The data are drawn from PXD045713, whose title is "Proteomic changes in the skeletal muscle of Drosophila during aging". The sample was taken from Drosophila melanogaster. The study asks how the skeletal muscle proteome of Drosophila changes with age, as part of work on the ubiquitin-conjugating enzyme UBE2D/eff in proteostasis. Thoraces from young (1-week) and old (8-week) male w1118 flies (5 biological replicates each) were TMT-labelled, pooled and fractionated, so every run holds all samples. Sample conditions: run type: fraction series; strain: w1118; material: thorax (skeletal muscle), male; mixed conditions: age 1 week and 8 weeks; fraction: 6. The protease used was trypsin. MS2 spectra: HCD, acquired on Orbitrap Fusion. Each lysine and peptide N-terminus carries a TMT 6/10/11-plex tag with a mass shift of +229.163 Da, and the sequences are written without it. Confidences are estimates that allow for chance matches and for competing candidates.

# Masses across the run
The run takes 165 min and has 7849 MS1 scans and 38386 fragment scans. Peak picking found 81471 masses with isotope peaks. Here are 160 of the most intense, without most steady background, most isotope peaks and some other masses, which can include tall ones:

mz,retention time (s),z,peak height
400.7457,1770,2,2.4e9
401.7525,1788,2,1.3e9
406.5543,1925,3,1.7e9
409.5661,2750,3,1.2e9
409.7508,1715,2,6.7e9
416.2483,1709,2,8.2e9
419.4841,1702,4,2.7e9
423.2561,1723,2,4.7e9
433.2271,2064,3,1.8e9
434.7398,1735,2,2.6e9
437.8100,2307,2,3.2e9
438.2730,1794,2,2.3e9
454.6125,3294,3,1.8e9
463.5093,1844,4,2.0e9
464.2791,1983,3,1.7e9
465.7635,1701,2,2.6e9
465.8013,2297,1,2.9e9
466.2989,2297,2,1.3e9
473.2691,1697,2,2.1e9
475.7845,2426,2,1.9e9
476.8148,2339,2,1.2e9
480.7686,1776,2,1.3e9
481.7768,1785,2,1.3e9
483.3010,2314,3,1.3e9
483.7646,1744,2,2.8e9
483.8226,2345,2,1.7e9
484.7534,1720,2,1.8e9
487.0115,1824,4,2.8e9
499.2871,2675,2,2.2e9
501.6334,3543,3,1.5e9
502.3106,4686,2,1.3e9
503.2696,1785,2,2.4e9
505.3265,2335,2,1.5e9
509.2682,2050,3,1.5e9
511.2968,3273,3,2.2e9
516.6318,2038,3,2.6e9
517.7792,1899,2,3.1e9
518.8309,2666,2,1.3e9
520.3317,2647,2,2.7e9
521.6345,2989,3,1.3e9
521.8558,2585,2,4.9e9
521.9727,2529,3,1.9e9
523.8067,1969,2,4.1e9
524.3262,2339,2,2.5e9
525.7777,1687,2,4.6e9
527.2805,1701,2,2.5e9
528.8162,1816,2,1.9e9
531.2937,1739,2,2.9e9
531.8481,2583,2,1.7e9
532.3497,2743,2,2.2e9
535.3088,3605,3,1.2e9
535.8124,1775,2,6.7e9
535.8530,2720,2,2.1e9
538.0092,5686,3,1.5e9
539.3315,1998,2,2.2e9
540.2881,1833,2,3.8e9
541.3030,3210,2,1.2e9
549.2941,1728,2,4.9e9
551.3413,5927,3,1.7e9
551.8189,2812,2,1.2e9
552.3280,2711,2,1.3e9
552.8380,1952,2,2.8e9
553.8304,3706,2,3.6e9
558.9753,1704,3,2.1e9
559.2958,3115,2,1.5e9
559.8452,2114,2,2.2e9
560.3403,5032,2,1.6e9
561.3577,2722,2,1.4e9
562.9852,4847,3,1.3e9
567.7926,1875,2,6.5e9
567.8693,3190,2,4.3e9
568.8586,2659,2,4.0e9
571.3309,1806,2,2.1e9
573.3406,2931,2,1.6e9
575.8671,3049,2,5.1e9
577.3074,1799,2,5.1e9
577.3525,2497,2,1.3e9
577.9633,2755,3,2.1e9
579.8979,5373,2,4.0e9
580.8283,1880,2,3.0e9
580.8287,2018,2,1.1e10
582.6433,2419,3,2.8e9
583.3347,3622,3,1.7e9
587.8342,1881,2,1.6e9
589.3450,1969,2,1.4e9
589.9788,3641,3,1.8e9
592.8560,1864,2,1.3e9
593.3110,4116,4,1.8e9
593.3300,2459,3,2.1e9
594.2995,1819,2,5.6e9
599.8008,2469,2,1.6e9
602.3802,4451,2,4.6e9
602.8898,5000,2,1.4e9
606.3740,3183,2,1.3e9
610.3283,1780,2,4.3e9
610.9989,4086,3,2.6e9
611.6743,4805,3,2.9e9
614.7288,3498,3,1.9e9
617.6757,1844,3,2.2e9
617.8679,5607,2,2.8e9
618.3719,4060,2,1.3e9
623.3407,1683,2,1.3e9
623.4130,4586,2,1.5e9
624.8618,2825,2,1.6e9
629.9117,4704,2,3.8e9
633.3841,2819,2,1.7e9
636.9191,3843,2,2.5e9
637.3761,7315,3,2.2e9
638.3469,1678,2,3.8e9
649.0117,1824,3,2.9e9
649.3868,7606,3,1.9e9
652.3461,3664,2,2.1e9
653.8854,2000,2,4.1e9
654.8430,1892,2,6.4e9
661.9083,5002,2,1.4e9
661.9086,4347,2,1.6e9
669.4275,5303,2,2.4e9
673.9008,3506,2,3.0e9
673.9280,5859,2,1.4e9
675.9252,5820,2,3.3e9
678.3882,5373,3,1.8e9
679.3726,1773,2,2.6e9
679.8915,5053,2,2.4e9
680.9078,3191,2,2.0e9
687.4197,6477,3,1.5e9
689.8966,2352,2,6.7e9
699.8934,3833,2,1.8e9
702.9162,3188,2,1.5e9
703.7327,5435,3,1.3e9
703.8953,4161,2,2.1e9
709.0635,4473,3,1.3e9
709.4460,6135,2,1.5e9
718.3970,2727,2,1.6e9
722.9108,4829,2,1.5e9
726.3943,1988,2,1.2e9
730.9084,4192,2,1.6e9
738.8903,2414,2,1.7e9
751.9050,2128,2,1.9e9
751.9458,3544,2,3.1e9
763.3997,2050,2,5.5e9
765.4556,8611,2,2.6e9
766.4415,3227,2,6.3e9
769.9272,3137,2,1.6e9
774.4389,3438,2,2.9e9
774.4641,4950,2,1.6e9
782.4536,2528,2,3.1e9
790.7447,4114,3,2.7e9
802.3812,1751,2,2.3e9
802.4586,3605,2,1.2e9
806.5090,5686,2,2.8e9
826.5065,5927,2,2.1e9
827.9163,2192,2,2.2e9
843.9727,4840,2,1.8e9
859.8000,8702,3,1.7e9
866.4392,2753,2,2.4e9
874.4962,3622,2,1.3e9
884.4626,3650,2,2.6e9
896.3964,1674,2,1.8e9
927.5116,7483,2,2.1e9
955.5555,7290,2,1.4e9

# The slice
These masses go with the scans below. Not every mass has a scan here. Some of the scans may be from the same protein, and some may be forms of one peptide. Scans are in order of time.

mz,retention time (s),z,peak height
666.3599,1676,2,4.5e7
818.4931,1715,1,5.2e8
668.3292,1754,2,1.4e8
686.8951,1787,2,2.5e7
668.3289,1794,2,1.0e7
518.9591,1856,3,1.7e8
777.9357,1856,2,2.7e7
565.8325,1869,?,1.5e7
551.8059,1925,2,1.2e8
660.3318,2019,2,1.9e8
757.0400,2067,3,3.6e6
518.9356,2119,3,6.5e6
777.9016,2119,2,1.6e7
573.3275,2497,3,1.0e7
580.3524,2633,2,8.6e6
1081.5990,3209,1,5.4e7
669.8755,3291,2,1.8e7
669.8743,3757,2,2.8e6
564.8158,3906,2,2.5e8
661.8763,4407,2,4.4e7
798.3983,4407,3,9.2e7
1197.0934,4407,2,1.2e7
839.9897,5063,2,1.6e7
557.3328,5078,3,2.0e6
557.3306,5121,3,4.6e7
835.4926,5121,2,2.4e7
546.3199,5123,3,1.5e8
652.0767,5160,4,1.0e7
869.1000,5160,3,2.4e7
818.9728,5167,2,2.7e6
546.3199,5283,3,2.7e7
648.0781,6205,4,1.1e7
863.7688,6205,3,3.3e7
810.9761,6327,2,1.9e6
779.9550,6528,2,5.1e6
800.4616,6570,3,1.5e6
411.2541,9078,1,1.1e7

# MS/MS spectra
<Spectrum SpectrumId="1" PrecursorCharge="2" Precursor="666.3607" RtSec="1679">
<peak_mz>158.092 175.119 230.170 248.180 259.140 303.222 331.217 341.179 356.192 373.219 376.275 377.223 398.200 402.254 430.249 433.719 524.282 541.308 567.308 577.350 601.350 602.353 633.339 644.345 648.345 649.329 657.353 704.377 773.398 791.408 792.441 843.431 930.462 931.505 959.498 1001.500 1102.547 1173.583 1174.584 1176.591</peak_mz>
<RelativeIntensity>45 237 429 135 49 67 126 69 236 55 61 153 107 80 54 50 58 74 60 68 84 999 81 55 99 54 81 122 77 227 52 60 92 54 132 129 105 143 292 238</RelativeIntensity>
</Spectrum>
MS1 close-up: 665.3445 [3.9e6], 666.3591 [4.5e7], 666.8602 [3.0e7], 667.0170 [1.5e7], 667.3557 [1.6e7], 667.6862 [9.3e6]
Leading candidate: TASGSASPAPTR - 0.99
Source protein: a variant or close relative of Short stop, isoform H (shot, A1Z9J3)
Ion assignments: 158.092 (y1-NH3), 175.119 (y1), 230.170 (intact tag), 259.140 (y2-NH3), 303.222 (a1), 331.217 (b1), 356.192 (y3-NH3), 373.219 (y3), 402.254 (b2), 524.282 (y5-NH3), 541.308 (y5), 633.339 (b5), 657.353 (precursor-H2O++), 704.377 (b6), 773.398 (b7-H2O), 791.408 (b7), 843.431 (y9), 930.462 (y10), 931.505 (a9), 959.498 (b9), 1001.500 (y11)

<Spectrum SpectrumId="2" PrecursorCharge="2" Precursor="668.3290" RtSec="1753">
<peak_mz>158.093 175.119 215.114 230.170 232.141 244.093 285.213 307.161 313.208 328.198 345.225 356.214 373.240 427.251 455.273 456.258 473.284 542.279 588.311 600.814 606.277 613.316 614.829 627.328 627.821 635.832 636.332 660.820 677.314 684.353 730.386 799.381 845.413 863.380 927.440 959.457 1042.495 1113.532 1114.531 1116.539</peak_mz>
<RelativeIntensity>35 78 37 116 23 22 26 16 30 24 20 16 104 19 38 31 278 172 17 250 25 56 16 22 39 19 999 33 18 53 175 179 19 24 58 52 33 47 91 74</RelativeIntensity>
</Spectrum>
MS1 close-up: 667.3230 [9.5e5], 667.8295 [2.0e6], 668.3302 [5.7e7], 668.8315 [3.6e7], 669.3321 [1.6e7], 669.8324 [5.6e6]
Leading candidate: M(ox)NDAADQLGR - 0.99
Source protein: Short stop, isoform H (shot, A1Z9J3)
Ion assignments: 158.093 (y1-NH3), 175.119 (y1), 215.114 (y2-NH3), 230.170 (intact tag), 232.141 (y2), 328.198 (y3-NH3), 345.225 (y3), 427.251 (b2-CH4SO), 455.273 (y4-H2O), 456.258 (y4-NH3), 473.284 (y4), 542.279 (b3-CH4SO), 588.311 (y5), 606.277 (b3), 613.316 (b4-CH4SO), 636.332 (precursor-CH4SO++), 677.314 (b4), 684.353 (b5-CH4SO), 730.386 (y7), 799.381 (b6-CH4SO), 845.413 (y8), 863.380 (b6), 927.440 (b7-CH4SO), 959.457 (y9)

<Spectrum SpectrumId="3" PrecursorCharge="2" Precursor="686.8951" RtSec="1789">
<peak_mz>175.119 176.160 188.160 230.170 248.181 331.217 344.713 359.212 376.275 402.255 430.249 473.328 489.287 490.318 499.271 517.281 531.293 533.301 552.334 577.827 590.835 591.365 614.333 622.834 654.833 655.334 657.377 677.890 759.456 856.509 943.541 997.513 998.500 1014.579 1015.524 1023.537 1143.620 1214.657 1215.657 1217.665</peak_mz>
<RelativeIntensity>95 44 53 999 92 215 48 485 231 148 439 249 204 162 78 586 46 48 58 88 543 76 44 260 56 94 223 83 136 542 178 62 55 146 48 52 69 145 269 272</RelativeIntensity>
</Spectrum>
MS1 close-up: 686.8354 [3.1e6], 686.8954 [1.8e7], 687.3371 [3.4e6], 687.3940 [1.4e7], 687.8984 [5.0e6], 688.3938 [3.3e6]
Leading candidate: EASPAPTNK - 0.99
Source protein: Short stop, isoform H (shot, A1Z9J3)
Ion assignments: 230.170 (intact tag), 331.217 (a1), 344.713 (y4++), 359.212 (b1), 376.275 (y1), 402.255 (a2), 430.249 (b2), 489.287 (a3), 490.318 (y2), 499.271 (b3-H2O), 517.281 (b3), 591.365 (y3), 614.333 (b4), 677.890 (precursor-H2O++), 759.456 (y5), 856.509 (y6), 943.541 (y7), 997.513 (b8), 1014.579 (y8)

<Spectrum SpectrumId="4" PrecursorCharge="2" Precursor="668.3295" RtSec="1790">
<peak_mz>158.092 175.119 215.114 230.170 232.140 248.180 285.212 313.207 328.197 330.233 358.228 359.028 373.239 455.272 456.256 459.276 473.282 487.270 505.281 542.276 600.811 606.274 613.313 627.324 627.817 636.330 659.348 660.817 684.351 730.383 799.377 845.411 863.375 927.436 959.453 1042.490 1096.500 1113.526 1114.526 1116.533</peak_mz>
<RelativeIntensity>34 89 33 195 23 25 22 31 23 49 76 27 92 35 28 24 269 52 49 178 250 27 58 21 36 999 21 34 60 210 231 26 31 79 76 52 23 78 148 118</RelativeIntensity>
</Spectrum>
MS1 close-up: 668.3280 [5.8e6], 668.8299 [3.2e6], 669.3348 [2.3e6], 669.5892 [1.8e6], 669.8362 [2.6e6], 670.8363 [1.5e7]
The same precursor as scan 2. Shared peaks include that scan's b3, b6, y1, y2, y4, y7, y8 and y9.
Leading candidate: M(ox)NDAADQLGR - 0.99
Source protein: Short stop, isoform H (shot, A1Z9J3)
Ion assignments: 158.092 (y1-NH3), 175.119 (y1), 215.114 (y2-NH3), 230.170 (intact tag), 232.140 (y2), 328.197 (y3-NH3), 455.272 (y4-H2O), 456.256 (y4-NH3), 473.282 (y4), 542.276 (b3-CH4SO), 606.274 (b3), 613.313 (b4-CH4SO), 636.330 (precursor-CH4SO++), 659.348 (y6), 684.351 (b5-CH4SO), 730.383 (y7), 799.377 (b6-CH4SO), 845.411 (y8), 863.375 (b6), 927.436 (b7-CH4SO), 959.453 (y9)

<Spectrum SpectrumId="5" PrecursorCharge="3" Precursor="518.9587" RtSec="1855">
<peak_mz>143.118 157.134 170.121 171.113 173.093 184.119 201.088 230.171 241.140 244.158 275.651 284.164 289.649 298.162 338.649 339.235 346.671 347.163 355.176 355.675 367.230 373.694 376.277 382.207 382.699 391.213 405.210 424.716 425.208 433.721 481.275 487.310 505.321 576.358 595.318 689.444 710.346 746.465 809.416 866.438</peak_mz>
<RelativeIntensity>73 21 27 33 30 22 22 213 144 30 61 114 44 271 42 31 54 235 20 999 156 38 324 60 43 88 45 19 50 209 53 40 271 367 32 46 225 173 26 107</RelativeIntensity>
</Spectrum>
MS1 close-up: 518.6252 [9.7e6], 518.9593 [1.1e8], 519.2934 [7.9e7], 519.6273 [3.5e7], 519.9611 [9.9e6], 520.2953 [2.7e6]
Leading candidate: HNNDVGLAEK - 0.99
Source protein: Elongation factor Ts, mitochondrial (mEFTs, Q9VJC7)
Ion assignments: 143.118 (int. GL-CO), 171.113 (int. GL), 173.093 (int. AE-CO), 184.119 (b1++), 201.088 (int. AE), 230.171 (intact tag), 241.140 (b2++), 244.158 (y2-H2O++), 289.649 (b3-NH3++), 298.162 (b3++), 339.235 (a1), 346.671 (b4-H2O++), 347.163 (b4-NH3++), 355.675 (b4++), 367.230 (b1), 376.277 (y1), 405.210 (b5++), 424.716 (b6-H2O++), 425.208 (b6-NH3++), 433.721 (b6++), 481.275 (b2), 487.310 (y2-H2O), 505.321 (y2), 576.358 (y3), 595.318 (b3), 689.444 (y4), 710.346 (b4), 746.465 (y5), 809.416 (b5), 866.438 (b6)

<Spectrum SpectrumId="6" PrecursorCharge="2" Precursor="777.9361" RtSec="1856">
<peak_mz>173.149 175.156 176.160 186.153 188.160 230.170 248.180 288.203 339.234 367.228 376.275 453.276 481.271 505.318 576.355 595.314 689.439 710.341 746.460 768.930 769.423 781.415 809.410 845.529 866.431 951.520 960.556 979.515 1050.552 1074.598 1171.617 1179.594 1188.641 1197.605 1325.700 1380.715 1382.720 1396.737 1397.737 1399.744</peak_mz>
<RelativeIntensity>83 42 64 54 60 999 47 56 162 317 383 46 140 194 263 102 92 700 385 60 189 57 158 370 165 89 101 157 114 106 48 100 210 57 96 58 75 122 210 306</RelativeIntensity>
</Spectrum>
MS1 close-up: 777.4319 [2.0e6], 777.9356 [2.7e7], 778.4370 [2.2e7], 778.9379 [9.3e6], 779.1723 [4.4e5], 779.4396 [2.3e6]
The same neutral mass as scan 5, in a different charge state and at about the same time. Shared peaks include that scan's b4, b5, b6, y1, y2, y3, y4 and y5.
Leading candidate: HNNDVGLAEK - 0.99
Source protein: Elongation factor Ts, mitochondrial (mEFTs, Q9VJC7)
Ion assignments: 230.170 (intact tag), 339.234 (a1), 367.228 (b1), 376.275 (y1), 453.276 (a2), 481.271 (b2), 505.318 (y2), 576.355 (y3), 595.314 (b3), 689.439 (y4), 710.341 (b4), 746.460 (y5), 768.930 (precursor-H2O++), 769.423 (precursor-NH3++), 781.415 (a5), 809.410 (b5), 845.529 (y6), 866.431 (b6), 951.520 (a7), 960.556 (y7), 979.515 (b7), 1050.552 (b8), 1074.598 (y8), 1171.617 (y9-NH3), 1179.594 (b9), 1188.641 (y9)

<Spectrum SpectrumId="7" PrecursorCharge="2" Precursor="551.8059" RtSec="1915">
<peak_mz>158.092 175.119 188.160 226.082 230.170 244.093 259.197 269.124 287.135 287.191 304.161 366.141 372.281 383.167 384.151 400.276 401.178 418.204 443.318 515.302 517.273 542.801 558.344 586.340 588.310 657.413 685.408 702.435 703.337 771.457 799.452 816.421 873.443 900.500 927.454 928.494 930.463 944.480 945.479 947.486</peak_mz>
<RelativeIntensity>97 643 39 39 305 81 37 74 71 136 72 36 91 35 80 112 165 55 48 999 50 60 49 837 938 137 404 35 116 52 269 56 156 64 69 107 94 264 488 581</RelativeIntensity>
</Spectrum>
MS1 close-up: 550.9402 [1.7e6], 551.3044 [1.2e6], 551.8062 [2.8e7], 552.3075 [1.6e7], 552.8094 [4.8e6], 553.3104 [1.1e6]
Leading candidate: GLDAVNER - 0.99
Source protein: Serine/threonine-protein phosphatase 2B catalytic subunit 3 (CanA-14F, Q9VXF1) (or a close relative)
Ion assignments: 158.092 (y1-NH3), 175.119 (y1), 226.082 (int. NE-H2O), 230.170 (intact tag), 244.093 (int. NE), 259.197 (a1), 287.135 (y2-NH3), 287.191 (b1), 304.161 (y2), 372.281 (a2), 400.276 (b2), 401.178 (y3-NH3), 418.204 (y3), 515.302 (b3), 517.273 (y4), 542.801 (precursor-H2O++), 558.344 (a4), 586.340 (b4), 588.310 (y5), 657.413 (a5), 685.408 (b5), 703.337 (y6), 771.457 (a6), 799.452 (b6), 816.421 (y7), 900.500 (a7), 928.494 (b7)

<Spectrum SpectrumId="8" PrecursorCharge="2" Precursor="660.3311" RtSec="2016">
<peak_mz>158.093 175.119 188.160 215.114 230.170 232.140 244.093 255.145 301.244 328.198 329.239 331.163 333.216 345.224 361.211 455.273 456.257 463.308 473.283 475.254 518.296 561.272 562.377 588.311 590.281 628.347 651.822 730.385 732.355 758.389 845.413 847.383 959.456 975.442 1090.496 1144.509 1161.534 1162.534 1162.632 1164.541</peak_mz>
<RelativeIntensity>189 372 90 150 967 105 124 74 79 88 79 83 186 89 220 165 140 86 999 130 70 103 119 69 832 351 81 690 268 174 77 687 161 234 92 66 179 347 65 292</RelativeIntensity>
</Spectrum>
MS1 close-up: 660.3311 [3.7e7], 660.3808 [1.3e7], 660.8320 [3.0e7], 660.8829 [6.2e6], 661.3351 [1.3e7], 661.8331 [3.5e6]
Compared with scan 2, this peptide measures about 16.00 Da lighter. The peaks in common include that scan's y1, y2, y3, y4, y5, y7, y8 and y9. Moved by the same mass: that scan's b3 to 590.281, b6 to 847.383.
Leading candidate: MNDAADQLGR - 0.99
Source protein: Short stop, isoform H (shot, A1Z9J3)
Ion assignments: 158.093 (y1-NH3), 175.119 (y1), 215.114 (y2-NH3), 230.170 (intact tag), 232.140 (y2), 244.093 (int. DQ), 328.198 (y3-NH3), 333.216 (a1), 345.224 (y3), 361.211 (b1), 455.273 (y4-H2O), 456.257 (y4-NH3), 473.283 (y4), 475.254 (b2), 588.311 (y5), 590.281 (b3), 651.822 (precursor-NH3++), 730.385 (y7), 732.355 (b5), 845.413 (y8), 847.383 (b6), 959.456 (y9), 975.442 (b7)

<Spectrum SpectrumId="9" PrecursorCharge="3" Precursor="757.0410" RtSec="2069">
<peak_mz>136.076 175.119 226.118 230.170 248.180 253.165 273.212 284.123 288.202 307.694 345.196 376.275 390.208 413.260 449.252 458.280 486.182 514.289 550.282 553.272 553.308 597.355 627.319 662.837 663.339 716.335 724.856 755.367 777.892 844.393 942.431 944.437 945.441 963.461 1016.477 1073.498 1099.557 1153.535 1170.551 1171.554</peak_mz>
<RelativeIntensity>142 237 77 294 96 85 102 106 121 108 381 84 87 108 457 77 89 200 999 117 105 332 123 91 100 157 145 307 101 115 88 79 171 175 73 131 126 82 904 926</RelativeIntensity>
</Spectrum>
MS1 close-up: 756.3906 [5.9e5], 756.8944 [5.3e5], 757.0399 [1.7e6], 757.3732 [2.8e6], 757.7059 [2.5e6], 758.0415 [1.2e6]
Leading candidate: DLRPADSDPGATQYYSQR - 0.99
Source protein: Short stop, isoform H (shot, A1Z9J3)
Ion assignments: 136.076 (imm(Y)), 175.119 (y1), 226.118 (int. PGA), 230.170 (intact tag), 284.123 (int. PAD), 307.694 (b3++), 345.196 (b1), 390.208 (y3), 449.252 (b6++), 458.280 (b2), 486.182 (int. PADSD), 550.282 (b8++), 553.272 (y4), 597.355 (b3-NH3), 627.319 (b10++), 662.837 (b11++), 663.339 (b11++ 13C), 716.335 (y5), 844.393 (y6), 945.441 (y7), 1016.477 (y8), 1073.498 (y9), 1099.557 (b8), 1153.535 (y10-NH3), 1170.551 (y10), 1171.554 (y10 13C)

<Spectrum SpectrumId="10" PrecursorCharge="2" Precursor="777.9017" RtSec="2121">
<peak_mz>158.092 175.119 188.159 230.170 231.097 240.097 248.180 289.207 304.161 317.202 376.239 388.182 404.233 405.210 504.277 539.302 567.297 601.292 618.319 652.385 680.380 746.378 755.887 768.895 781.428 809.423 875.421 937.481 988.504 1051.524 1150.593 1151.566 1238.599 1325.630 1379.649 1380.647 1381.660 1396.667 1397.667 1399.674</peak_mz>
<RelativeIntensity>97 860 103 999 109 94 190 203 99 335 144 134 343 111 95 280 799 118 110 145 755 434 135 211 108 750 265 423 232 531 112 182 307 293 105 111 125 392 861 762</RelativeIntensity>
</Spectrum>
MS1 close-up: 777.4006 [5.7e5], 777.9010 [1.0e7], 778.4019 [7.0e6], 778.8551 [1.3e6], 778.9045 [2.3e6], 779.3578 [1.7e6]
Leading candidate: SSYIEQNVTER - 0.99
Source protein: Short stop, isoform H (shot, A1Z9J3)
Ion assignments: 158.092 (y1-NH3), 175.119 (y1), 230.170 (intact tag), 231.097 (int. TE), 289.207 (a1), 304.161 (y2), 317.202 (b1), 376.239 (a2), 388.182 (y3-NH3), 404.233 (b2), 405.210 (y3), 504.277 (y4), 539.302 (a3), 567.297 (b3), 601.292 (y5-NH3), 618.319 (y5), 652.385 (a4), 680.380 (b4), 746.378 (y6), 768.895 (precursor-H2O++), 781.428 (a5), 809.423 (b5), 875.421 (y7), 937.481 (b6), 988.504 (y8), 1051.524 (b7), 1150.593 (b8), 1151.566 (y9), 1238.599 (y10)

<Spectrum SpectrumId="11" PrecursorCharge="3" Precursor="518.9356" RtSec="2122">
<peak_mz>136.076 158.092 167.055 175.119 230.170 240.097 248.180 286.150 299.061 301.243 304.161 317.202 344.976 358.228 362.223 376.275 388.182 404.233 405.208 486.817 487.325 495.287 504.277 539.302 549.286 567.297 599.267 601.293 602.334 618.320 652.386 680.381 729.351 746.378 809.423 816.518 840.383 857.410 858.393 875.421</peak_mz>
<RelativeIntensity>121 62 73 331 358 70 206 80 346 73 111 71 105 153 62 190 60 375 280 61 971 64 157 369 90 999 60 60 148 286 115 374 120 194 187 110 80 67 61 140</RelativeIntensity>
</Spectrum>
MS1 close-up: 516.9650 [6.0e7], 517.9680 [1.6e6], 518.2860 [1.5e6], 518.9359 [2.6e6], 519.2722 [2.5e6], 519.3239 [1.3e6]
Same neutral mass as scan 10, at another charge and at about the same time. Recurring here: that scan's b5, y1, y2, y3, y4, y5, y6 and y7.
Leading candidate: SSYIEQNVTER - 0.99
Source protein: Short stop, isoform H (shot, A1Z9J3)
Ion assignments: 136.076 (imm(Y)), 158.092 (y1-NH3), 175.119 (y1), 230.170 (intact tag), 286.150 (y2-H2O), 304.161 (y2), 317.202 (b1), 388.182 (y3-NH3), 404.233 (b2), 405.208 (y3), 504.277 (y4), 539.302 (a3), 549.286 (b3-H2O), 567.297 (b3), 601.293 (y5-NH3), 618.320 (y5), 652.386 (a4), 680.381 (b4), 729.351 (y6-NH3), 746.378 (y6), 809.423 (b5), 857.410 (y7-H2O), 858.393 (y7-NH3), 875.421 (y7)

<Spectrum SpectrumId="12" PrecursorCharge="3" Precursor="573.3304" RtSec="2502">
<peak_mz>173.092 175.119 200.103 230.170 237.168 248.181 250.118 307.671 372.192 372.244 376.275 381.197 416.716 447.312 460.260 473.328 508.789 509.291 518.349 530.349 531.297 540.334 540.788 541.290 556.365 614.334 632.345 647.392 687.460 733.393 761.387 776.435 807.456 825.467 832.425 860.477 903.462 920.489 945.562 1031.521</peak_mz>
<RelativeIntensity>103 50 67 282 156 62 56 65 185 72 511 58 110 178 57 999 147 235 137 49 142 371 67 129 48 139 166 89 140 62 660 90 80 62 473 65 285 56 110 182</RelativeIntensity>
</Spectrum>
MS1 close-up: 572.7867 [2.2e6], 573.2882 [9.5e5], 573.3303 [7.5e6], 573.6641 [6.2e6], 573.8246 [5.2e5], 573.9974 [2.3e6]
Leading candidate: ETATEAAQITPK - 0.99
Source protein: Short stop, isoform H (shot, A1Z9J3)
Ion assignments: 173.092 (int. TA), 200.103 (int. AQ), 230.170 (intact tag), 237.168 (y2++), 376.275 (y1), 460.260 (b2), 473.328 (y2), 531.297 (b3), 556.365 (y3-H2O), 614.334 (b4-H2O), 632.345 (b4), 687.460 (y4), 733.393 (a5), 761.387 (b5), 832.425 (b6), 903.462 (b7), 1031.521 (b8)

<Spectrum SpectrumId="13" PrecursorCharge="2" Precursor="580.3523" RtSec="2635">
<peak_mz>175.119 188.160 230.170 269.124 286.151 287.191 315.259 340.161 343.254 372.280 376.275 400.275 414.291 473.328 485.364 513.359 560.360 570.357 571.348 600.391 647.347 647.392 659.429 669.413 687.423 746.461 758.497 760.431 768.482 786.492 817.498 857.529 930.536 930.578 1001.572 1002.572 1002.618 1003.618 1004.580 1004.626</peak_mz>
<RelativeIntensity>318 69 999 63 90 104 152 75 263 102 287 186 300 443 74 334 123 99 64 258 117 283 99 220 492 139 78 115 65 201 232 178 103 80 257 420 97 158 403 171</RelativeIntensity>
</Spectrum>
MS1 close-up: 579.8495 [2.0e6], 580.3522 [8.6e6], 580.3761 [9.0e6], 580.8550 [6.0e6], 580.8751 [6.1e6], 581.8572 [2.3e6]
Leading candidate: GLISSVAQR - 0.99
Source protein: Short stop, isoform H (shot, A1Z9J3)
Ion assignments: 175.119 (y1), 230.170 (intact tag), 286.151 (y2-NH3), 287.191 (b1), 372.280 (a2), 400.275 (b2), 485.364 (a3), 513.359 (b3), 571.348 (precursor-H2O++), 600.391 (b4), 647.347 (y6), 659.429 (a5), 669.413 (b5-H2O), 687.423 (b5), 758.497 (a6), 760.431 (y7), 768.482 (b6-H2O), 786.492 (b6), 857.529 (b7)

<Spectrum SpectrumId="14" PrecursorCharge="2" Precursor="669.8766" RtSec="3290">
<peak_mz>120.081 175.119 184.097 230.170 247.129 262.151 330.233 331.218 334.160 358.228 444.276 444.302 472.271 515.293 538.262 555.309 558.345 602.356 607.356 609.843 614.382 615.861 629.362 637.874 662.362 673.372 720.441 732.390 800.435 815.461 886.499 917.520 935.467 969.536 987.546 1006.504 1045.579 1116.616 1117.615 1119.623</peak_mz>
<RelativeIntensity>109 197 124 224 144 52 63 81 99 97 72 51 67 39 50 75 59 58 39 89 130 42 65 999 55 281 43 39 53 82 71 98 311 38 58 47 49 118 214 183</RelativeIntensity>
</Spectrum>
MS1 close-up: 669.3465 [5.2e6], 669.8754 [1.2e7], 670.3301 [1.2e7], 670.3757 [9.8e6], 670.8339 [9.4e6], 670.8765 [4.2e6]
Leading candidate: QNM(ox)IFATIR - 0.99
Source protein: Short stop, isoform H (shot, A1Z9J3)
Ion assignments: 120.081 (imm(F)), 175.119 (y1), 230.170 (intact tag), 330.233 (a1), 358.228 (b1), 444.276 (a2), 472.271 (b2), 555.309 (b3-CH4SO), 607.356 (y5), 637.874 (precursor-CH4SO++), 720.441 (y6), 732.390 (b4), 815.461 (b5-CH4SO), 886.499 (b6-CH4SO), 917.520 (y8-CH4SO), 987.546 (b7-CH4SO)

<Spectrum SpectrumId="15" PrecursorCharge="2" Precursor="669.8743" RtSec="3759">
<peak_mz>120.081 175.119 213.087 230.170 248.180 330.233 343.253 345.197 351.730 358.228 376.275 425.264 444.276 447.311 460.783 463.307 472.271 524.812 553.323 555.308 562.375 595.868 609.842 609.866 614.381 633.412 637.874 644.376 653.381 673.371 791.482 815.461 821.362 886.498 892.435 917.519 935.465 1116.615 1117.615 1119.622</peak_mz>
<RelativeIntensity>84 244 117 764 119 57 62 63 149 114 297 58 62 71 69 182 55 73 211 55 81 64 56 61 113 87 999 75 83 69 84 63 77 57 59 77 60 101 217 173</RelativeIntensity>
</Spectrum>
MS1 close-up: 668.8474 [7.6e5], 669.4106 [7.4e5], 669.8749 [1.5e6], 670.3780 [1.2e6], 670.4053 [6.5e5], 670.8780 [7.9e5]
Same precursor as scan 14, but 8 min later. The peaks in common include scan 14's b1, b2 and y1.
Leading candidate: QNM(ox)IFATIR - 0.90
Source protein: Short stop, isoform H (shot, A1Z9J3)
Ion assignments: 120.081 (imm(F)), 175.119 (y1), 230.170 (intact tag), 330.233 (a1), 358.228 (b1), 444.276 (a2), 472.271 (b2), 555.308 (b3-CH4SO), 637.874 (precursor-CH4SO++), 815.461 (b5-CH4SO), 886.498 (b6-CH4SO), 917.519 (y8-CH4SO)

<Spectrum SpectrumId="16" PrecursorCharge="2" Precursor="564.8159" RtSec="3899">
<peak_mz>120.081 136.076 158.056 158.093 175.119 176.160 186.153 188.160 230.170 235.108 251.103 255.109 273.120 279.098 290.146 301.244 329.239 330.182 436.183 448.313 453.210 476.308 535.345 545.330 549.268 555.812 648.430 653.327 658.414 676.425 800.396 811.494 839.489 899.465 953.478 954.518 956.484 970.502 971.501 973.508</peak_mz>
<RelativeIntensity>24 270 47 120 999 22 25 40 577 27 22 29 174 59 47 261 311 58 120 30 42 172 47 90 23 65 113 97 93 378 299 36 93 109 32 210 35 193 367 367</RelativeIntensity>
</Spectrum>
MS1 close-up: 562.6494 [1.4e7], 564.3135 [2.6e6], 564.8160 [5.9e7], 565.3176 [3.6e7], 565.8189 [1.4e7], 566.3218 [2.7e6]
Leading candidate: VFSLYDR - 0.99
Source protein: Calbindin-32 (Cbp53E, P41044)
Ion assignments: 120.081 (imm(F)), 136.076 (imm(Y)), 158.093 (y1-NH3), 175.119 (y1), 230.170 (intact tag), 235.108 (int. FS), 251.103 (int. YD-CO), 273.120 (y2-NH3), 279.098 (int. YD), 290.146 (y2), 301.244 (a1), 329.239 (b1), 436.183 (y3-NH3), 448.313 (a2), 453.210 (y3), 476.308 (b2), 535.345 (a3), 545.330 (b3-H2O), 549.268 (y4-NH3), 555.812 (precursor-H2O++), 648.430 (a4), 653.327 (y5), 658.414 (b4-H2O), 676.425 (b4), 800.396 (y6), 811.494 (a5), 839.489 (b5), 954.518 (b6)

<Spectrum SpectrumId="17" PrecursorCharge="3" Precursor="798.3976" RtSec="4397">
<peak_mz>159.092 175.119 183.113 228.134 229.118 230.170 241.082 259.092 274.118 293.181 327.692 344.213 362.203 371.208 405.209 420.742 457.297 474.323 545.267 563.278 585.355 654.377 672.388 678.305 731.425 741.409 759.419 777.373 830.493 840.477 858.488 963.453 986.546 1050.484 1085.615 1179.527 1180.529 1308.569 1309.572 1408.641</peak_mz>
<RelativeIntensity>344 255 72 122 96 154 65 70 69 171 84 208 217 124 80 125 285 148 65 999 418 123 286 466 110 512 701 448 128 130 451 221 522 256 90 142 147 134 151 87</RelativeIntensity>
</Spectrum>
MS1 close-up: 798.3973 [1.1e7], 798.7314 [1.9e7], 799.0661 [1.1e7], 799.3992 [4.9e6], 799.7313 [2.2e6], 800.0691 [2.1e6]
Leading candidate: NLQSSVQVEESWVDGTTER - 0.99
Source protein: Short stop, isoform H (shot, A1Z9J3)
Ion assignments: 159.092 (imm(W)), 175.119 (y1), 228.134 (int. VQ), 229.118 (int. VE), 230.170 (intact tag), 241.082 (int. EE-H2O), 259.092 (int. EE), 274.118 (int. SW), 344.213 (b1), 405.209 (y3), 457.297 (b2), 545.267 (y5-H2O), 563.278 (y5), 585.355 (b3), 654.377 (b4-H2O), 672.388 (b4), 678.305 (y6), 731.425 (a5), 741.409 (b5-H2O), 759.419 (b5), 777.373 (y7), 830.493 (a6), 840.477 (b6-H2O), 858.488 (b6), 963.453 (y8), 986.546 (b7), 1050.484 (y9), 1085.615 (b8), 1179.527 (y10), 1180.529 (y10 13C), 1308.569 (y11), 1309.572 (y11 13C)

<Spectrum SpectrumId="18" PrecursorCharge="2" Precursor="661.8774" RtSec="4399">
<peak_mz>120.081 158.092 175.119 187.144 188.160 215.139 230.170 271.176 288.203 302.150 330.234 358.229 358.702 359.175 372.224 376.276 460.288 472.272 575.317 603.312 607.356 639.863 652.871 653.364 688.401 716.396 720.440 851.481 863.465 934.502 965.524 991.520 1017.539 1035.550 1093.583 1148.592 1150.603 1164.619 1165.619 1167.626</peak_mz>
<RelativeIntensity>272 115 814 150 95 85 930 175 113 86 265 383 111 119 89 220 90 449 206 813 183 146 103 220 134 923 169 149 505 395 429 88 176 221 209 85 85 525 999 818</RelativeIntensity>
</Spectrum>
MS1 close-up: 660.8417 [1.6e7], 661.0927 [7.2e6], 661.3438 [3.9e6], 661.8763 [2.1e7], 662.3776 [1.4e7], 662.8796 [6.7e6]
Relative to scan 15, this peptide measures about 15.99 Da lighter. Recurring here: that scan's b1, b2 and y1.
Leading candidate: QNMIFATIR - 0.99
Source protein: Short stop, isoform H (shot, A1Z9J3)
Ion assignments: 120.081 (imm(F)), 158.092 (y1-NH3), 175.119 (y1), 187.144 (int. TI-CO), 215.139 (int. TI), 230.170 (intact tag), 271.176 (y2-NH3), 288.203 (y2), 330.234 (a1), 358.229 (b1), 359.175 (int. NMI), 372.224 (y3-NH3), 460.288 (y4), 472.272 (b2), 575.317 (a3), 603.312 (b3), 607.356 (y5), 652.871 (precursor-H2O++), 653.364 (precursor-NH3++), 688.401 (a4), 716.396 (b4), 720.440 (y6), 851.481 (y7), 863.465 (b5), 934.502 (b6), 965.524 (y8), 1017.539 (b7-H2O), 1035.550 (b7)

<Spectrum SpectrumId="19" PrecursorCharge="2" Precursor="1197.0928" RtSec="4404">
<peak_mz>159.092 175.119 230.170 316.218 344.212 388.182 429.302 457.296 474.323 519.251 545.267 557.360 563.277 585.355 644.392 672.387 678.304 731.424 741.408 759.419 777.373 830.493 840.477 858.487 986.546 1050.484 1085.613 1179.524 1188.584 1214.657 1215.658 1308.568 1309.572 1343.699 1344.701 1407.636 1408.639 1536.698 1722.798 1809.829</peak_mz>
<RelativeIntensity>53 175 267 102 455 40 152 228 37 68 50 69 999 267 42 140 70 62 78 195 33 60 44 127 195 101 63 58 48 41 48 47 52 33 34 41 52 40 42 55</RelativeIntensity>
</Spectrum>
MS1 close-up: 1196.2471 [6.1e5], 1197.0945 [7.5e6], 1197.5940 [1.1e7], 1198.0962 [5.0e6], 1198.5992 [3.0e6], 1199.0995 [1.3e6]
Same neutral mass as scan 17, in a different charge state and at about the same time. Recurring here: scan 17's b8, y1, y5, y6, y7, y9, y10 and y11.
Leading candidate: NLQSSVQVEESWVDGTTER - 0.99
Source protein: Short stop, isoform H (shot, A1Z9J3)
Ion assignments: 159.092 (imm(W)), 175.119 (y1), 230.170 (intact tag), 316.218 (a1), 344.212 (b1), 388.182 (y3-NH3), 429.302 (a2), 457.296 (b2), 545.267 (y5-H2O), 557.360 (a3), 563.277 (y5), 585.355 (b3), 644.392 (a4), 672.387 (b4), 678.304 (y6), 731.424 (a5), 741.408 (b5-H2O), 759.419 (b5), 777.373 (y7), 830.493 (a6), 840.477 (b6-H2O), 858.487 (b6), 986.546 (b7), 1050.484 (y9), 1085.613 (b8), 1179.524 (y10), 1188.584 (precursor-NH3++), 1214.657 (b9), 1215.658 (b9 13C), 1308.568 (y11), 1309.572 (y11 13C), 1343.699 (b10), 1344.701 (b10 13C), 1407.636 (y12), 1408.639 (y12 13C)

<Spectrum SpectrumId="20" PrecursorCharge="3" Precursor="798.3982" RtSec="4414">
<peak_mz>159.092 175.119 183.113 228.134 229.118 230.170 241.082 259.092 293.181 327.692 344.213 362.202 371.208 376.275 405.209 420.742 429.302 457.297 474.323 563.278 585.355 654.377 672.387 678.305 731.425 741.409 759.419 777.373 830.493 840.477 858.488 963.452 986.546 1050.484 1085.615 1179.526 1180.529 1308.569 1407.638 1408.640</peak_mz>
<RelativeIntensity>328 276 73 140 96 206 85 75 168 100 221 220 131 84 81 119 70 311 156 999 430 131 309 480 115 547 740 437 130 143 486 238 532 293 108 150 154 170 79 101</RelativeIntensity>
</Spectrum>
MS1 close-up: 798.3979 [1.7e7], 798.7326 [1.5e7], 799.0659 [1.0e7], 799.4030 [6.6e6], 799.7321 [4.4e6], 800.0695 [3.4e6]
The same neutral mass as scan 19, in a different charge state and at about the same time. The peaks in common include scan 19's y1, y5, y6, y7, y9, y10, y11 and y12.
Leading candidate: NLQSSVQVEESWVDGTTER - 0.99
Source protein: Short stop, isoform H (shot, A1Z9J3)
Ion assignments: 159.092 (imm(W)), 175.119 (y1), 228.134 (int. VQ), 229.118 (int. VE), 230.170 (intact tag), 241.082 (int. EE-H2O), 259.092 (int. EE), 344.213 (b1), 405.209 (y3), 429.302 (a2), 457.297 (b2), 563.278 (y5), 585.355 (b3), 654.377 (b4-H2O), 672.387 (b4), 678.305 (y6), 731.425 (a5), 741.409 (b5-H2O), 759.419 (b5), 777.373 (y7), 830.493 (a6), 840.477 (b6-H2O), 858.488 (b6), 963.452 (y8), 986.546 (b7), 1050.484 (y9), 1085.615 (b8), 1179.526 (y10), 1180.529 (y10 13C), 1308.569 (y11), 1407.638 (y12), 1408.640 (y12 13C)

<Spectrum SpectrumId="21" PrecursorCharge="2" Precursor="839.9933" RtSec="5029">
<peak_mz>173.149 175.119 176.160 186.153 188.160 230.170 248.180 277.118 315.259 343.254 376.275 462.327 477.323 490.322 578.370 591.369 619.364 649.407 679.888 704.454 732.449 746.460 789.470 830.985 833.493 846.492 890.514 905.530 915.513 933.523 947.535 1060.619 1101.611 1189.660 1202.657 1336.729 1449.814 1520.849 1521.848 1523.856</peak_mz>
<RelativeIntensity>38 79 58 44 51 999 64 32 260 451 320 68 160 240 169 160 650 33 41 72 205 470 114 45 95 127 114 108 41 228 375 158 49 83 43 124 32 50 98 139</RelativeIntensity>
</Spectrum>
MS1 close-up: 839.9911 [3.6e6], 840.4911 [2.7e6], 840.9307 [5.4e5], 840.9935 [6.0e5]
Leading candidate: LFEIGGSPATTK - 0.99
Source protein: Serine/threonine-protein phosphatase 2B catalytic subunit 3 (CanA-14F, Q9VXF1)
Ion assignments: 230.170 (intact tag), 277.118 (int. FE), 315.259 (a1), 343.254 (b1), 376.275 (y1), 462.327 (a2), 477.323 (y2), 490.322 (b2), 578.370 (y3), 591.369 (a3), 619.364 (b3), 649.407 (y4), 704.454 (a4), 732.449 (b4), 746.460 (y5), 789.470 (b5), 830.985 (precursor-H2O++), 833.493 (y6), 846.492 (b6), 890.514 (y7), 905.530 (a7), 915.513 (b7-H2O), 933.523 (b7), 947.535 (y8), 1060.619 (y9), 1101.611 (b9), 1189.660 (y10), 1202.657 (b10), 1336.729 (y11)

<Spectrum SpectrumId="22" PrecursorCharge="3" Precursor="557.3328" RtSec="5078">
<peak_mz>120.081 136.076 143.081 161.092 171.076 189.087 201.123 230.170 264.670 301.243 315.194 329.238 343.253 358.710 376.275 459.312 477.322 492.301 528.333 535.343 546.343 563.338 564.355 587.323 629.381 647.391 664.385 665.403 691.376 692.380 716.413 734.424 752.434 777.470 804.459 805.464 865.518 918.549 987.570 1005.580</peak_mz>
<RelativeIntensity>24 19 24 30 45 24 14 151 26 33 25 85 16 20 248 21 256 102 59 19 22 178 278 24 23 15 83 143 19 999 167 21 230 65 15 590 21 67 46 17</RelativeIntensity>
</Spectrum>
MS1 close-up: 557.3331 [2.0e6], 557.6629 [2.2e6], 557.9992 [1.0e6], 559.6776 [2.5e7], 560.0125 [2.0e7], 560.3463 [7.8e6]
Leading candidate: VYAELLSTSTK - 0.99
Source protein: Short stop, isoform H (shot, A1Z9J3)
Ion assignments: 136.076 (imm(Y)), 161.092 (int. ST-CO), 171.076 (int. ST-H2O), 189.087 (int. ST), 201.123 (int. LS), 230.170 (intact tag), 301.243 (a1), 329.238 (b1), 376.275 (y1), 459.312 (y2-H2O), 477.322 (y2), 492.301 (b2), 535.343 (a3), 546.343 (y3-H2O), 563.338 (b3), 564.355 (y3), 647.391 (y4-H2O), 664.385 (a4), 665.403 (y4), 692.380 (b4), 734.424 (y5-H2O), 752.434 (y5), 777.470 (a5), 805.464 (b5), 865.518 (y6), 918.549 (b6), 987.570 (b7-H2O), 1005.580 (b7)

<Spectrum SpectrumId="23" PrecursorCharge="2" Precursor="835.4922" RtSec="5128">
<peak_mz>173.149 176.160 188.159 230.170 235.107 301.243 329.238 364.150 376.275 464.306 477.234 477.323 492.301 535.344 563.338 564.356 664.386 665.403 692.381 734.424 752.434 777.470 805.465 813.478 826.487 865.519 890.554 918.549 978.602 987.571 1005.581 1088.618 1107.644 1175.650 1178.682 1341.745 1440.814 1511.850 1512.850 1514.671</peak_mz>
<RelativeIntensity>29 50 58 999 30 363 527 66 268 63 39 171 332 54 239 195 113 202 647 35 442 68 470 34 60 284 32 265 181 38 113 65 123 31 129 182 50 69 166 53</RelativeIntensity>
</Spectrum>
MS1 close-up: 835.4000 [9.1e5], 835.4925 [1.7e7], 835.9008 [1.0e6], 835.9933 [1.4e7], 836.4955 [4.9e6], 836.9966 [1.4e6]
The same neutral mass as scan 22, in a different charge state. Shared peaks include that scan's b6, b7, y1, y2, y3, y4, y5 and y6.
Leading candidate: VYAELLSTSTK - 0.99
Source protein: Short stop, isoform H (shot, A1Z9J3)
Ion assignments: 230.170 (intact tag), 235.107 (int. YA), 301.243 (a1), 329.238 (b1), 364.150 (int. YAE), 376.275 (y1), 464.306 (a2), 477.234 (int. YAEL), 477.323 (y2), 492.301 (b2), 535.344 (a3), 563.338 (b3), 564.356 (y3), 664.386 (a4), 665.403 (y4), 692.381 (b4), 734.424 (y5-H2O), 752.434 (y5), 777.470 (a5), 805.465 (b5), 826.487 (precursor-H2O++), 865.519 (y6), 890.554 (a6), 918.549 (b6), 978.602 (y7), 987.571 (b7-H2O), 1005.581 (b7), 1088.618 (b8-H2O), 1107.644 (y8), 1175.650 (b9-H2O), 1178.682 (y9), 1341.745 (y10)

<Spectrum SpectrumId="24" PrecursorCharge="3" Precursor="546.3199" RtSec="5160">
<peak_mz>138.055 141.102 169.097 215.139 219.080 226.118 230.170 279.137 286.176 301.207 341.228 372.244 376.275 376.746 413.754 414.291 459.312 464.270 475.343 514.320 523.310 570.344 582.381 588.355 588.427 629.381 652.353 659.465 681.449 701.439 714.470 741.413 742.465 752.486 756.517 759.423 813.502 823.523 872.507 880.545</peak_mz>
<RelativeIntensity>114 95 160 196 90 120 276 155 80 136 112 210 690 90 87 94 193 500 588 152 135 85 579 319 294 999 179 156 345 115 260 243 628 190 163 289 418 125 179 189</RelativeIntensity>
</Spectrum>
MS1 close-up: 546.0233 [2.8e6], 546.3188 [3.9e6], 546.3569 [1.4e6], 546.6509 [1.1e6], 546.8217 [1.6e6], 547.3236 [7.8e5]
Leading candidate: SFPPTLIEM(ox)K - 0.99
Source protein: Short stop, isoform H (shot, A1Z9J3)
Ion assignments: 230.170 (intact tag), 376.275 (y1), 459.312 (y2-CH4SO), 464.270 (b2), 523.310 (y2), 588.355 (y3-CH4SO), 652.353 (y3), 701.439 (y4-CH4SO), 741.413 (b5-H2O), 759.423 (b5), 872.507 (b6)
Further peaks fit a co-eluting peptide: AAPLVAAGPAIVK (3+), giving 372.244 (b2), 475.343 (y2), 582.381 (b4), 588.427 (y3), 659.465 (y4), 681.449 (b5), 752.486 (b6), 756.517 (y5), 823.523 (b7), 880.545 (b8)

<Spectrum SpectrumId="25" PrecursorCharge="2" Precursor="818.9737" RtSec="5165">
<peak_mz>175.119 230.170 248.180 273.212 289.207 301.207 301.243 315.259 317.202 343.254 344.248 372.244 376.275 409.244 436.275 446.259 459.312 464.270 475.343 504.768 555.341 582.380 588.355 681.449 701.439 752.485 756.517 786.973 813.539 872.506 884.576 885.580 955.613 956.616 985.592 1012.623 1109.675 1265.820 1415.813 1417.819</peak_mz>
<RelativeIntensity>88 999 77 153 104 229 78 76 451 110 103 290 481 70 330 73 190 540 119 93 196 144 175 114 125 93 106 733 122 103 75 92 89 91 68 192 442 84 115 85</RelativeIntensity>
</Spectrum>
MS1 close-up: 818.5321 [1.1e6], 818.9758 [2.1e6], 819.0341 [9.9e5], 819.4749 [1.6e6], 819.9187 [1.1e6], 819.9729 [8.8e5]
The same neutral mass as scan 24, at another charge and at about the same time. Shared peaks include scan 24's b2, b6 and y1.
Leading candidate: SFPPTLIEM(ox)K - 0.99
Source protein: Short stop, isoform H (shot, A1Z9J3)
Ion assignments: 230.170 (intact tag), 289.207 (a1), 317.202 (b1), 376.275 (y1), 409.244 (int. PPTL), 436.275 (a2), 446.259 (b2-H2O), 459.312 (y2-CH4SO), 464.270 (b2), 588.355 (y3-CH4SO), 701.439 (y4-CH4SO), 786.973 (precursor-CH4SO++), 872.506 (b6), 985.592 (b7), 1012.623 (y7-CH4SO), 1109.675 (y8-CH4SO)
Further peaks fit a co-eluting peptide: AAPLVAAGPAIVK (2+), giving 372.244 (b2), 475.343 (y2), 582.380 (b4), 681.449 (b5), 752.485 (b6), 756.517 (y5), 813.539 (y6), 884.576 (y7), 955.613 (y8)

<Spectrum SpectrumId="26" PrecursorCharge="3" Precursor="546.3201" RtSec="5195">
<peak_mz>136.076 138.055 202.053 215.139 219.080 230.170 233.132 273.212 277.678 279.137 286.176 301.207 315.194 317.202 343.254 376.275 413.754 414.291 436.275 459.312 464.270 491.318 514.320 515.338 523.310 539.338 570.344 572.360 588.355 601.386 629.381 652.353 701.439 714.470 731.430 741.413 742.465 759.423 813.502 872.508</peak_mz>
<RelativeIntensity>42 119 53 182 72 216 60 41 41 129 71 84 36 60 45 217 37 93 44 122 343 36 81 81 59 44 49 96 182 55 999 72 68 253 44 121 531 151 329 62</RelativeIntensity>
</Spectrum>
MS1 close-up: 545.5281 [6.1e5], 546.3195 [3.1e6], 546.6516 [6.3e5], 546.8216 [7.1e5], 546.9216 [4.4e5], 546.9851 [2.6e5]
The same precursor as scan 24. Shared peaks include scan 24's b2, b5, b6, y1, y2 and y3.
Leading candidate: SFPPTLIEM(ox)K - 0.99
Source protein: Short stop, isoform H (shot, A1Z9J3)
Ion assignments: 230.170 (intact tag), 317.202 (b1), 376.275 (y1), 436.275 (a2), 459.312 (y2-CH4SO), 464.270 (b2), 523.310 (y2), 588.355 (y3-CH4SO), 652.353 (y3), 701.439 (y4-CH4SO), 731.430 (a5), 741.413 (b5-H2O), 759.423 (b5), 872.508 (b6)

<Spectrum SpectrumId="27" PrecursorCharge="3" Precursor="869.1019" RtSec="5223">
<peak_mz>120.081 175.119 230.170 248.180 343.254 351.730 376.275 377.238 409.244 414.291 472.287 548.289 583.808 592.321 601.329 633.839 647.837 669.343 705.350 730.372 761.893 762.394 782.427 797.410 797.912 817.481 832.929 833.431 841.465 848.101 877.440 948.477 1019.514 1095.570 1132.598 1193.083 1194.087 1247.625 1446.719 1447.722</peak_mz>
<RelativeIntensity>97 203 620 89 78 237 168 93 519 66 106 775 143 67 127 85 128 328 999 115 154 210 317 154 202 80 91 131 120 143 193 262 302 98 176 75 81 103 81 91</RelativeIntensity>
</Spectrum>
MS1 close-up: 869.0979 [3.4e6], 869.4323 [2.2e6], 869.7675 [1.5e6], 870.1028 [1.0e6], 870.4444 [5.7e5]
Leading candidate: KDDYDAQDLAAFEETIM(ox)R - 0.99
Source protein: Calbindin-32 (Cbp53E, P41044)
Ion assignments: 120.081 (imm(F)), 175.119 (y1), 230.170 (intact tag), 351.730 (b2++), 409.244 (b3++), 472.287 (y4-CH4SO), 548.289 (b5++), 583.808 (b6++), 601.329 (y5-CH4SO), 647.837 (b7++), 705.350 (b8++), 730.372 (y6-CH4SO), 761.893 (b9++), 762.394 (b9++ 13C), 797.410 (b10++), 797.912 (b10++ 13C), 817.481 (b3), 832.929 (b11++), 833.431 (b11++ 13C), 877.440 (y7-CH4SO), 948.477 (y8-CH4SO), 1019.514 (y9-CH4SO), 1095.570 (b5), 1132.598 (y10-CH4SO), 1247.625 (y11-CH4SO), 1446.719 (y13-CH4SO), 1447.722 (y13-CH4SO 13C)

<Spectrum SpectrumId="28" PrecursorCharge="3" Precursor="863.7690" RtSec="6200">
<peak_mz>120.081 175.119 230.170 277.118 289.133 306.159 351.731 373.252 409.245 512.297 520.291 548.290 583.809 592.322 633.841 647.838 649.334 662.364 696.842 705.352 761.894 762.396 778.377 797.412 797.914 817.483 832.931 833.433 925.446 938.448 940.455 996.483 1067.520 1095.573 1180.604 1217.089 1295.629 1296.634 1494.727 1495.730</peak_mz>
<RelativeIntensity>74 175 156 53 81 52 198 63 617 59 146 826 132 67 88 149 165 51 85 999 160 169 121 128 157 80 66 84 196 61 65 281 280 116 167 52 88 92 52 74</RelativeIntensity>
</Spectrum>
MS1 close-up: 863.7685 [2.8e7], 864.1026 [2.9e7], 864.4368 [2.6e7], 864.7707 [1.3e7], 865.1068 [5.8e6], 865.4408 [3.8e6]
Relative to scan 27, the neutral mass is about 16.00 Da lighter. The peaks in common include scan 27's b5++, b6++, b7++, b8++, b9++, b10++, b11++ and y1.
Leading candidate: KDDYDAQDLAAFEETIMR - 0.99
Source protein: Calbindin-32 (Cbp53E, P41044)
Ion assignments: 120.081 (imm(F)), 175.119 (y1), 230.170 (intact tag), 277.118 (int. FE), 289.133 (y2-NH3), 306.159 (y2), 351.731 (b2++), 409.245 (b3++), 520.291 (y4), 548.290 (b5++), 583.809 (b6++), 647.838 (b7++), 649.334 (y5), 696.842 (b8-NH3++), 705.352 (b8++), 761.894 (b9++), 762.396 (b9++ 13C), 778.377 (y6), 797.412 (b10++), 797.914 (b10++ 13C), 817.483 (b3), 832.931 (b11++), 833.433 (b11++ 13C), 925.446 (y7), 996.483 (y8), 1067.520 (y9), 1095.573 (b5), 1180.604 (y10), 1295.629 (y11), 1296.634 (y11 13C), 1494.727 (y13), 1495.730 (y13 13C)

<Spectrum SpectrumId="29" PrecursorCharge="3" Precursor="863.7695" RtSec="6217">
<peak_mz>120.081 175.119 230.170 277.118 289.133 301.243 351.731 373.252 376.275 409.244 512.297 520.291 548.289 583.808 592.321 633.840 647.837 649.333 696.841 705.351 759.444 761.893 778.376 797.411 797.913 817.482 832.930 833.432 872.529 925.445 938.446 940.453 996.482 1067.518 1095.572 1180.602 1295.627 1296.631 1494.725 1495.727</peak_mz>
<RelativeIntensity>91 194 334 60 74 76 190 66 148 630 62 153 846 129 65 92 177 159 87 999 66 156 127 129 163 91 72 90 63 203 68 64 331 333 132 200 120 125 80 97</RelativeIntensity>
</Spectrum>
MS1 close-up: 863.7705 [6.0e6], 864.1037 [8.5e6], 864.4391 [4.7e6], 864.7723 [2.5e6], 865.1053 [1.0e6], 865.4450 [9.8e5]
Same precursor as scan 28 and at about the same time. Shared peaks include scan 28's y5, y6, y7, y8, y9, y10, y11 and y13.
Leading candidate: KDDYDAQDLAAFEETIMR - 0.99
Source protein: Calbindin-32 (Cbp53E, P41044)
Ion assignments: 120.081 (imm(F)), 175.119 (y1), 230.170 (intact tag), 277.118 (int. FE), 289.133 (y2-NH3), 351.731 (b2++), 409.244 (b3++), 520.291 (y4), 548.289 (b5++), 583.808 (b6++), 647.837 (b7++), 649.333 (y5), 696.841 (b8-NH3++), 705.351 (b8++), 761.893 (b9++), 778.376 (y6), 797.411 (b10++), 797.913 (b10++ 13C), 817.482 (b3), 832.930 (b11++), 833.432 (b11++ 13C), 925.445 (y7), 996.482 (y8), 1067.518 (y9), 1095.572 (b5), 1180.602 (y10), 1295.627 (y11), 1296.631 (y11 13C), 1494.725 (y13), 1495.727 (y13 13C)

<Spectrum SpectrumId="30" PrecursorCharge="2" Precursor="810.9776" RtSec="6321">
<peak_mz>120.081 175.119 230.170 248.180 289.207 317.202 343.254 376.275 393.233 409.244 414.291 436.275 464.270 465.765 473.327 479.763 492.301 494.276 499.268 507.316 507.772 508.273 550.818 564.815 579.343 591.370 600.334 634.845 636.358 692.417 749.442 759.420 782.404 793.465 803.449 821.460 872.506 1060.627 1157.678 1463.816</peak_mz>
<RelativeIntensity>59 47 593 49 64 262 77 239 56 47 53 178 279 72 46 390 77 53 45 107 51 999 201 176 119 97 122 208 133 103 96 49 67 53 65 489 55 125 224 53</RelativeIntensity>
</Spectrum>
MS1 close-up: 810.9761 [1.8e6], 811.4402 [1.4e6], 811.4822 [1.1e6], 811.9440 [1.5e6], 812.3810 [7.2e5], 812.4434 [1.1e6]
Against scan 25, this peptide measures about 15.99 Da lighter. Recurring here: scan 25's b1, b2, b6 and y1.
Leading candidate: SFPPTLIEMK - 0.99
Source protein: Short stop, isoform H (shot, A1Z9J3)
Ion assignments: 120.081 (imm(F)), 230.170 (intact tag), 289.207 (a1), 317.202 (b1), 376.275 (y1), 409.244 (int. PPTL), 436.275 (a2), 464.270 (b2), 507.316 (y2), 579.343 (y8++), 636.358 (y3), 749.442 (y4), 759.420 (b5), 872.506 (b6), 1060.627 (y7), 1157.678 (y8)

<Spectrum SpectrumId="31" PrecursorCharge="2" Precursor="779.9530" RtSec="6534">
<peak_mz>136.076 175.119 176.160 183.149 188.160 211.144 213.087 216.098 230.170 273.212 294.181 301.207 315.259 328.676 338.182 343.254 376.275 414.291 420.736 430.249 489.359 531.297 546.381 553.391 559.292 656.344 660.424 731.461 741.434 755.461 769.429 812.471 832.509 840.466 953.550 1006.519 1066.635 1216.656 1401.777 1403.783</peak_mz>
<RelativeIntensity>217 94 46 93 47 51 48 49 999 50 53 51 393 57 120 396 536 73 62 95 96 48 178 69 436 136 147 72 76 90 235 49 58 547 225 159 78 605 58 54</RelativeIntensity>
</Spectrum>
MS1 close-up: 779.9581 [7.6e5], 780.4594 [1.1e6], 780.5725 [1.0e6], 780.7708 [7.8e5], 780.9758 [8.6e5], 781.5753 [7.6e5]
Leading candidate: IPLPLTVEEYR - 0.90
Source protein: Protein retinal degeneration B (rdgB, P43125)
Ion assignments: 136.076 (imm(Y)), 175.119 (y1), 230.170 (intact tag), 315.259 (a1), 338.182 (y2), 343.254 (b1), 553.391 (b3), 1006.519 (y8), 1216.656 (y10)

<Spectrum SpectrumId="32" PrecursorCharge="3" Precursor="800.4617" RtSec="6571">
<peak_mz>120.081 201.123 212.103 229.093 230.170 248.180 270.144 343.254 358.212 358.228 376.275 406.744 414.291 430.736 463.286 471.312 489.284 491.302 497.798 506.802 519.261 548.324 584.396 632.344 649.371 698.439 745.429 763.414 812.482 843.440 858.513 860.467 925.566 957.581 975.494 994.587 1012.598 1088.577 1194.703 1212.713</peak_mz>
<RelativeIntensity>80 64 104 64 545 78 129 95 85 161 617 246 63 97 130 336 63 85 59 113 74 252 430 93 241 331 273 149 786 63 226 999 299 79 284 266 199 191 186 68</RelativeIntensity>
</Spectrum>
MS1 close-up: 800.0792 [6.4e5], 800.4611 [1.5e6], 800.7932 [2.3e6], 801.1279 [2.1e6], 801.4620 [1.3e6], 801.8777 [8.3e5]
Leading candidate: QIINNLSLSVIDPNTGDK - 0.90
Source protein: Short stop, isoform H (shot, A1Z9J3)
Ion assignments: 201.123 (int. LS), 212.103 (int. PN), 229.093 (int. NN), 230.170 (intact tag), 358.228 (b1), 376.275 (y1), 430.736 (y6++), 471.312 (b2), 491.302 (y2), 548.324 (y3), 584.396 (b3), 632.344 (y4-NH3), 649.371 (y4), 698.439 (b4), 763.414 (y5), 812.482 (b5), 843.440 (y6-NH3), 860.467 (y6), 925.566 (b6), 975.494 (y7), 994.587 (b7-H2O), 1012.598 (b7), 1088.577 (y8), 1194.703 (b9-H2O), 1212.713 (b9)

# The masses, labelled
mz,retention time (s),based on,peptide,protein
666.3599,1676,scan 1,TASGSASPAPTR,a variant or close relative of shot
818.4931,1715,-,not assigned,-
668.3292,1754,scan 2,M(ox)NDAADQLGR,shot
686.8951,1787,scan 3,EASPAPTNK,shot
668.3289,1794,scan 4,M(ox)NDAADQLGR,shot
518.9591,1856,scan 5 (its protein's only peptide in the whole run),HNNDVGLAEK,mEFTs (rests on one peptide)
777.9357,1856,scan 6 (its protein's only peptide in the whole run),HNNDVGLAEK,mEFTs (rests on one peptide)
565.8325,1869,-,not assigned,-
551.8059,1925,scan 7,GLDAVNER,CanA-14F (or a close relative)
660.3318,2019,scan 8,MNDAADQLGR,shot
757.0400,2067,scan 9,DLRPADSDPGATQYYSQR,shot
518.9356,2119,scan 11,SSYIEQNVTER,shot
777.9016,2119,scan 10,SSYIEQNVTER,shot
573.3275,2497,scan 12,ETATEAAQITPK,shot
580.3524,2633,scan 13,GLISSVAQR,shot
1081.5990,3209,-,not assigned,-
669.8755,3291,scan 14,QNM(ox)IFATIR,shot
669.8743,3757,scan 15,QNM(ox)IFATIR,shot
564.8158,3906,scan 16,VFSLYDR,Cbp53E
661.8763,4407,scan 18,QNMIFATIR,shot
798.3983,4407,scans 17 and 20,NLQSSVQVEESWVDGTTER,shot
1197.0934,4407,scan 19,NLQSSVQVEESWVDGTTER,shot
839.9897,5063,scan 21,LFEIGGSPATTK,CanA-14F
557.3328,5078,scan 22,VYAELLSTSTK,shot
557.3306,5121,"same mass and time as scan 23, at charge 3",VYAELLSTSTK,shot
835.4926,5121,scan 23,VYAELLSTSTK,shot
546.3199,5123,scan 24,SFPPTLIEM(ox)K,shot
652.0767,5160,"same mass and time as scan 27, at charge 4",KDDYDAQDLAAFEETIM(ox)R,Cbp53E
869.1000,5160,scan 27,KDDYDAQDLAAFEETIM(ox)R,Cbp53E
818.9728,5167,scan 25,SFPPTLIEM(ox)K,shot
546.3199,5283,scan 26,SFPPTLIEM(ox)K,shot
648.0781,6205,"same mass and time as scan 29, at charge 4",KDDYDAQDLAAFEETIMR,Cbp53E
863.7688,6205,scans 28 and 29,KDDYDAQDLAAFEETIMR,Cbp53E
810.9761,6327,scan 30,SFPPTLIEMK,shot
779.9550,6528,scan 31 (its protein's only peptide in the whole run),IPLPLTVEEYR,rdgB (rests on one peptide)
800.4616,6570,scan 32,QIINNLSLSVIDPNTGDK,shot
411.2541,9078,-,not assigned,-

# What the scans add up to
- Scans 1, 2, 3, 4, 8, 9, 10, 11, 12, 13, 14, 15, 17, 18, 19, 20, 22, 23, 24, 25, 26, 30 and 32: 12 peptides of Short stop, isoform H (shot, A1Z9J3) or of its close relatives.
- Scans 7 and 21: 2 peptides of Serine/threonine-protein phosphatase 2B catalytic subunit 3 (CanA-14F, Q9VXF1). These scans cover residues 175-186 and 541-548 of its 584 residues. 1 of the peptides could also come from a close relative.
- Scans 16, 27, 28 and 29: 2 peptides of Calbindin-32 (Cbp53E, P41044). These scans cover residues 232-238 and 262-279 of its 310 residues.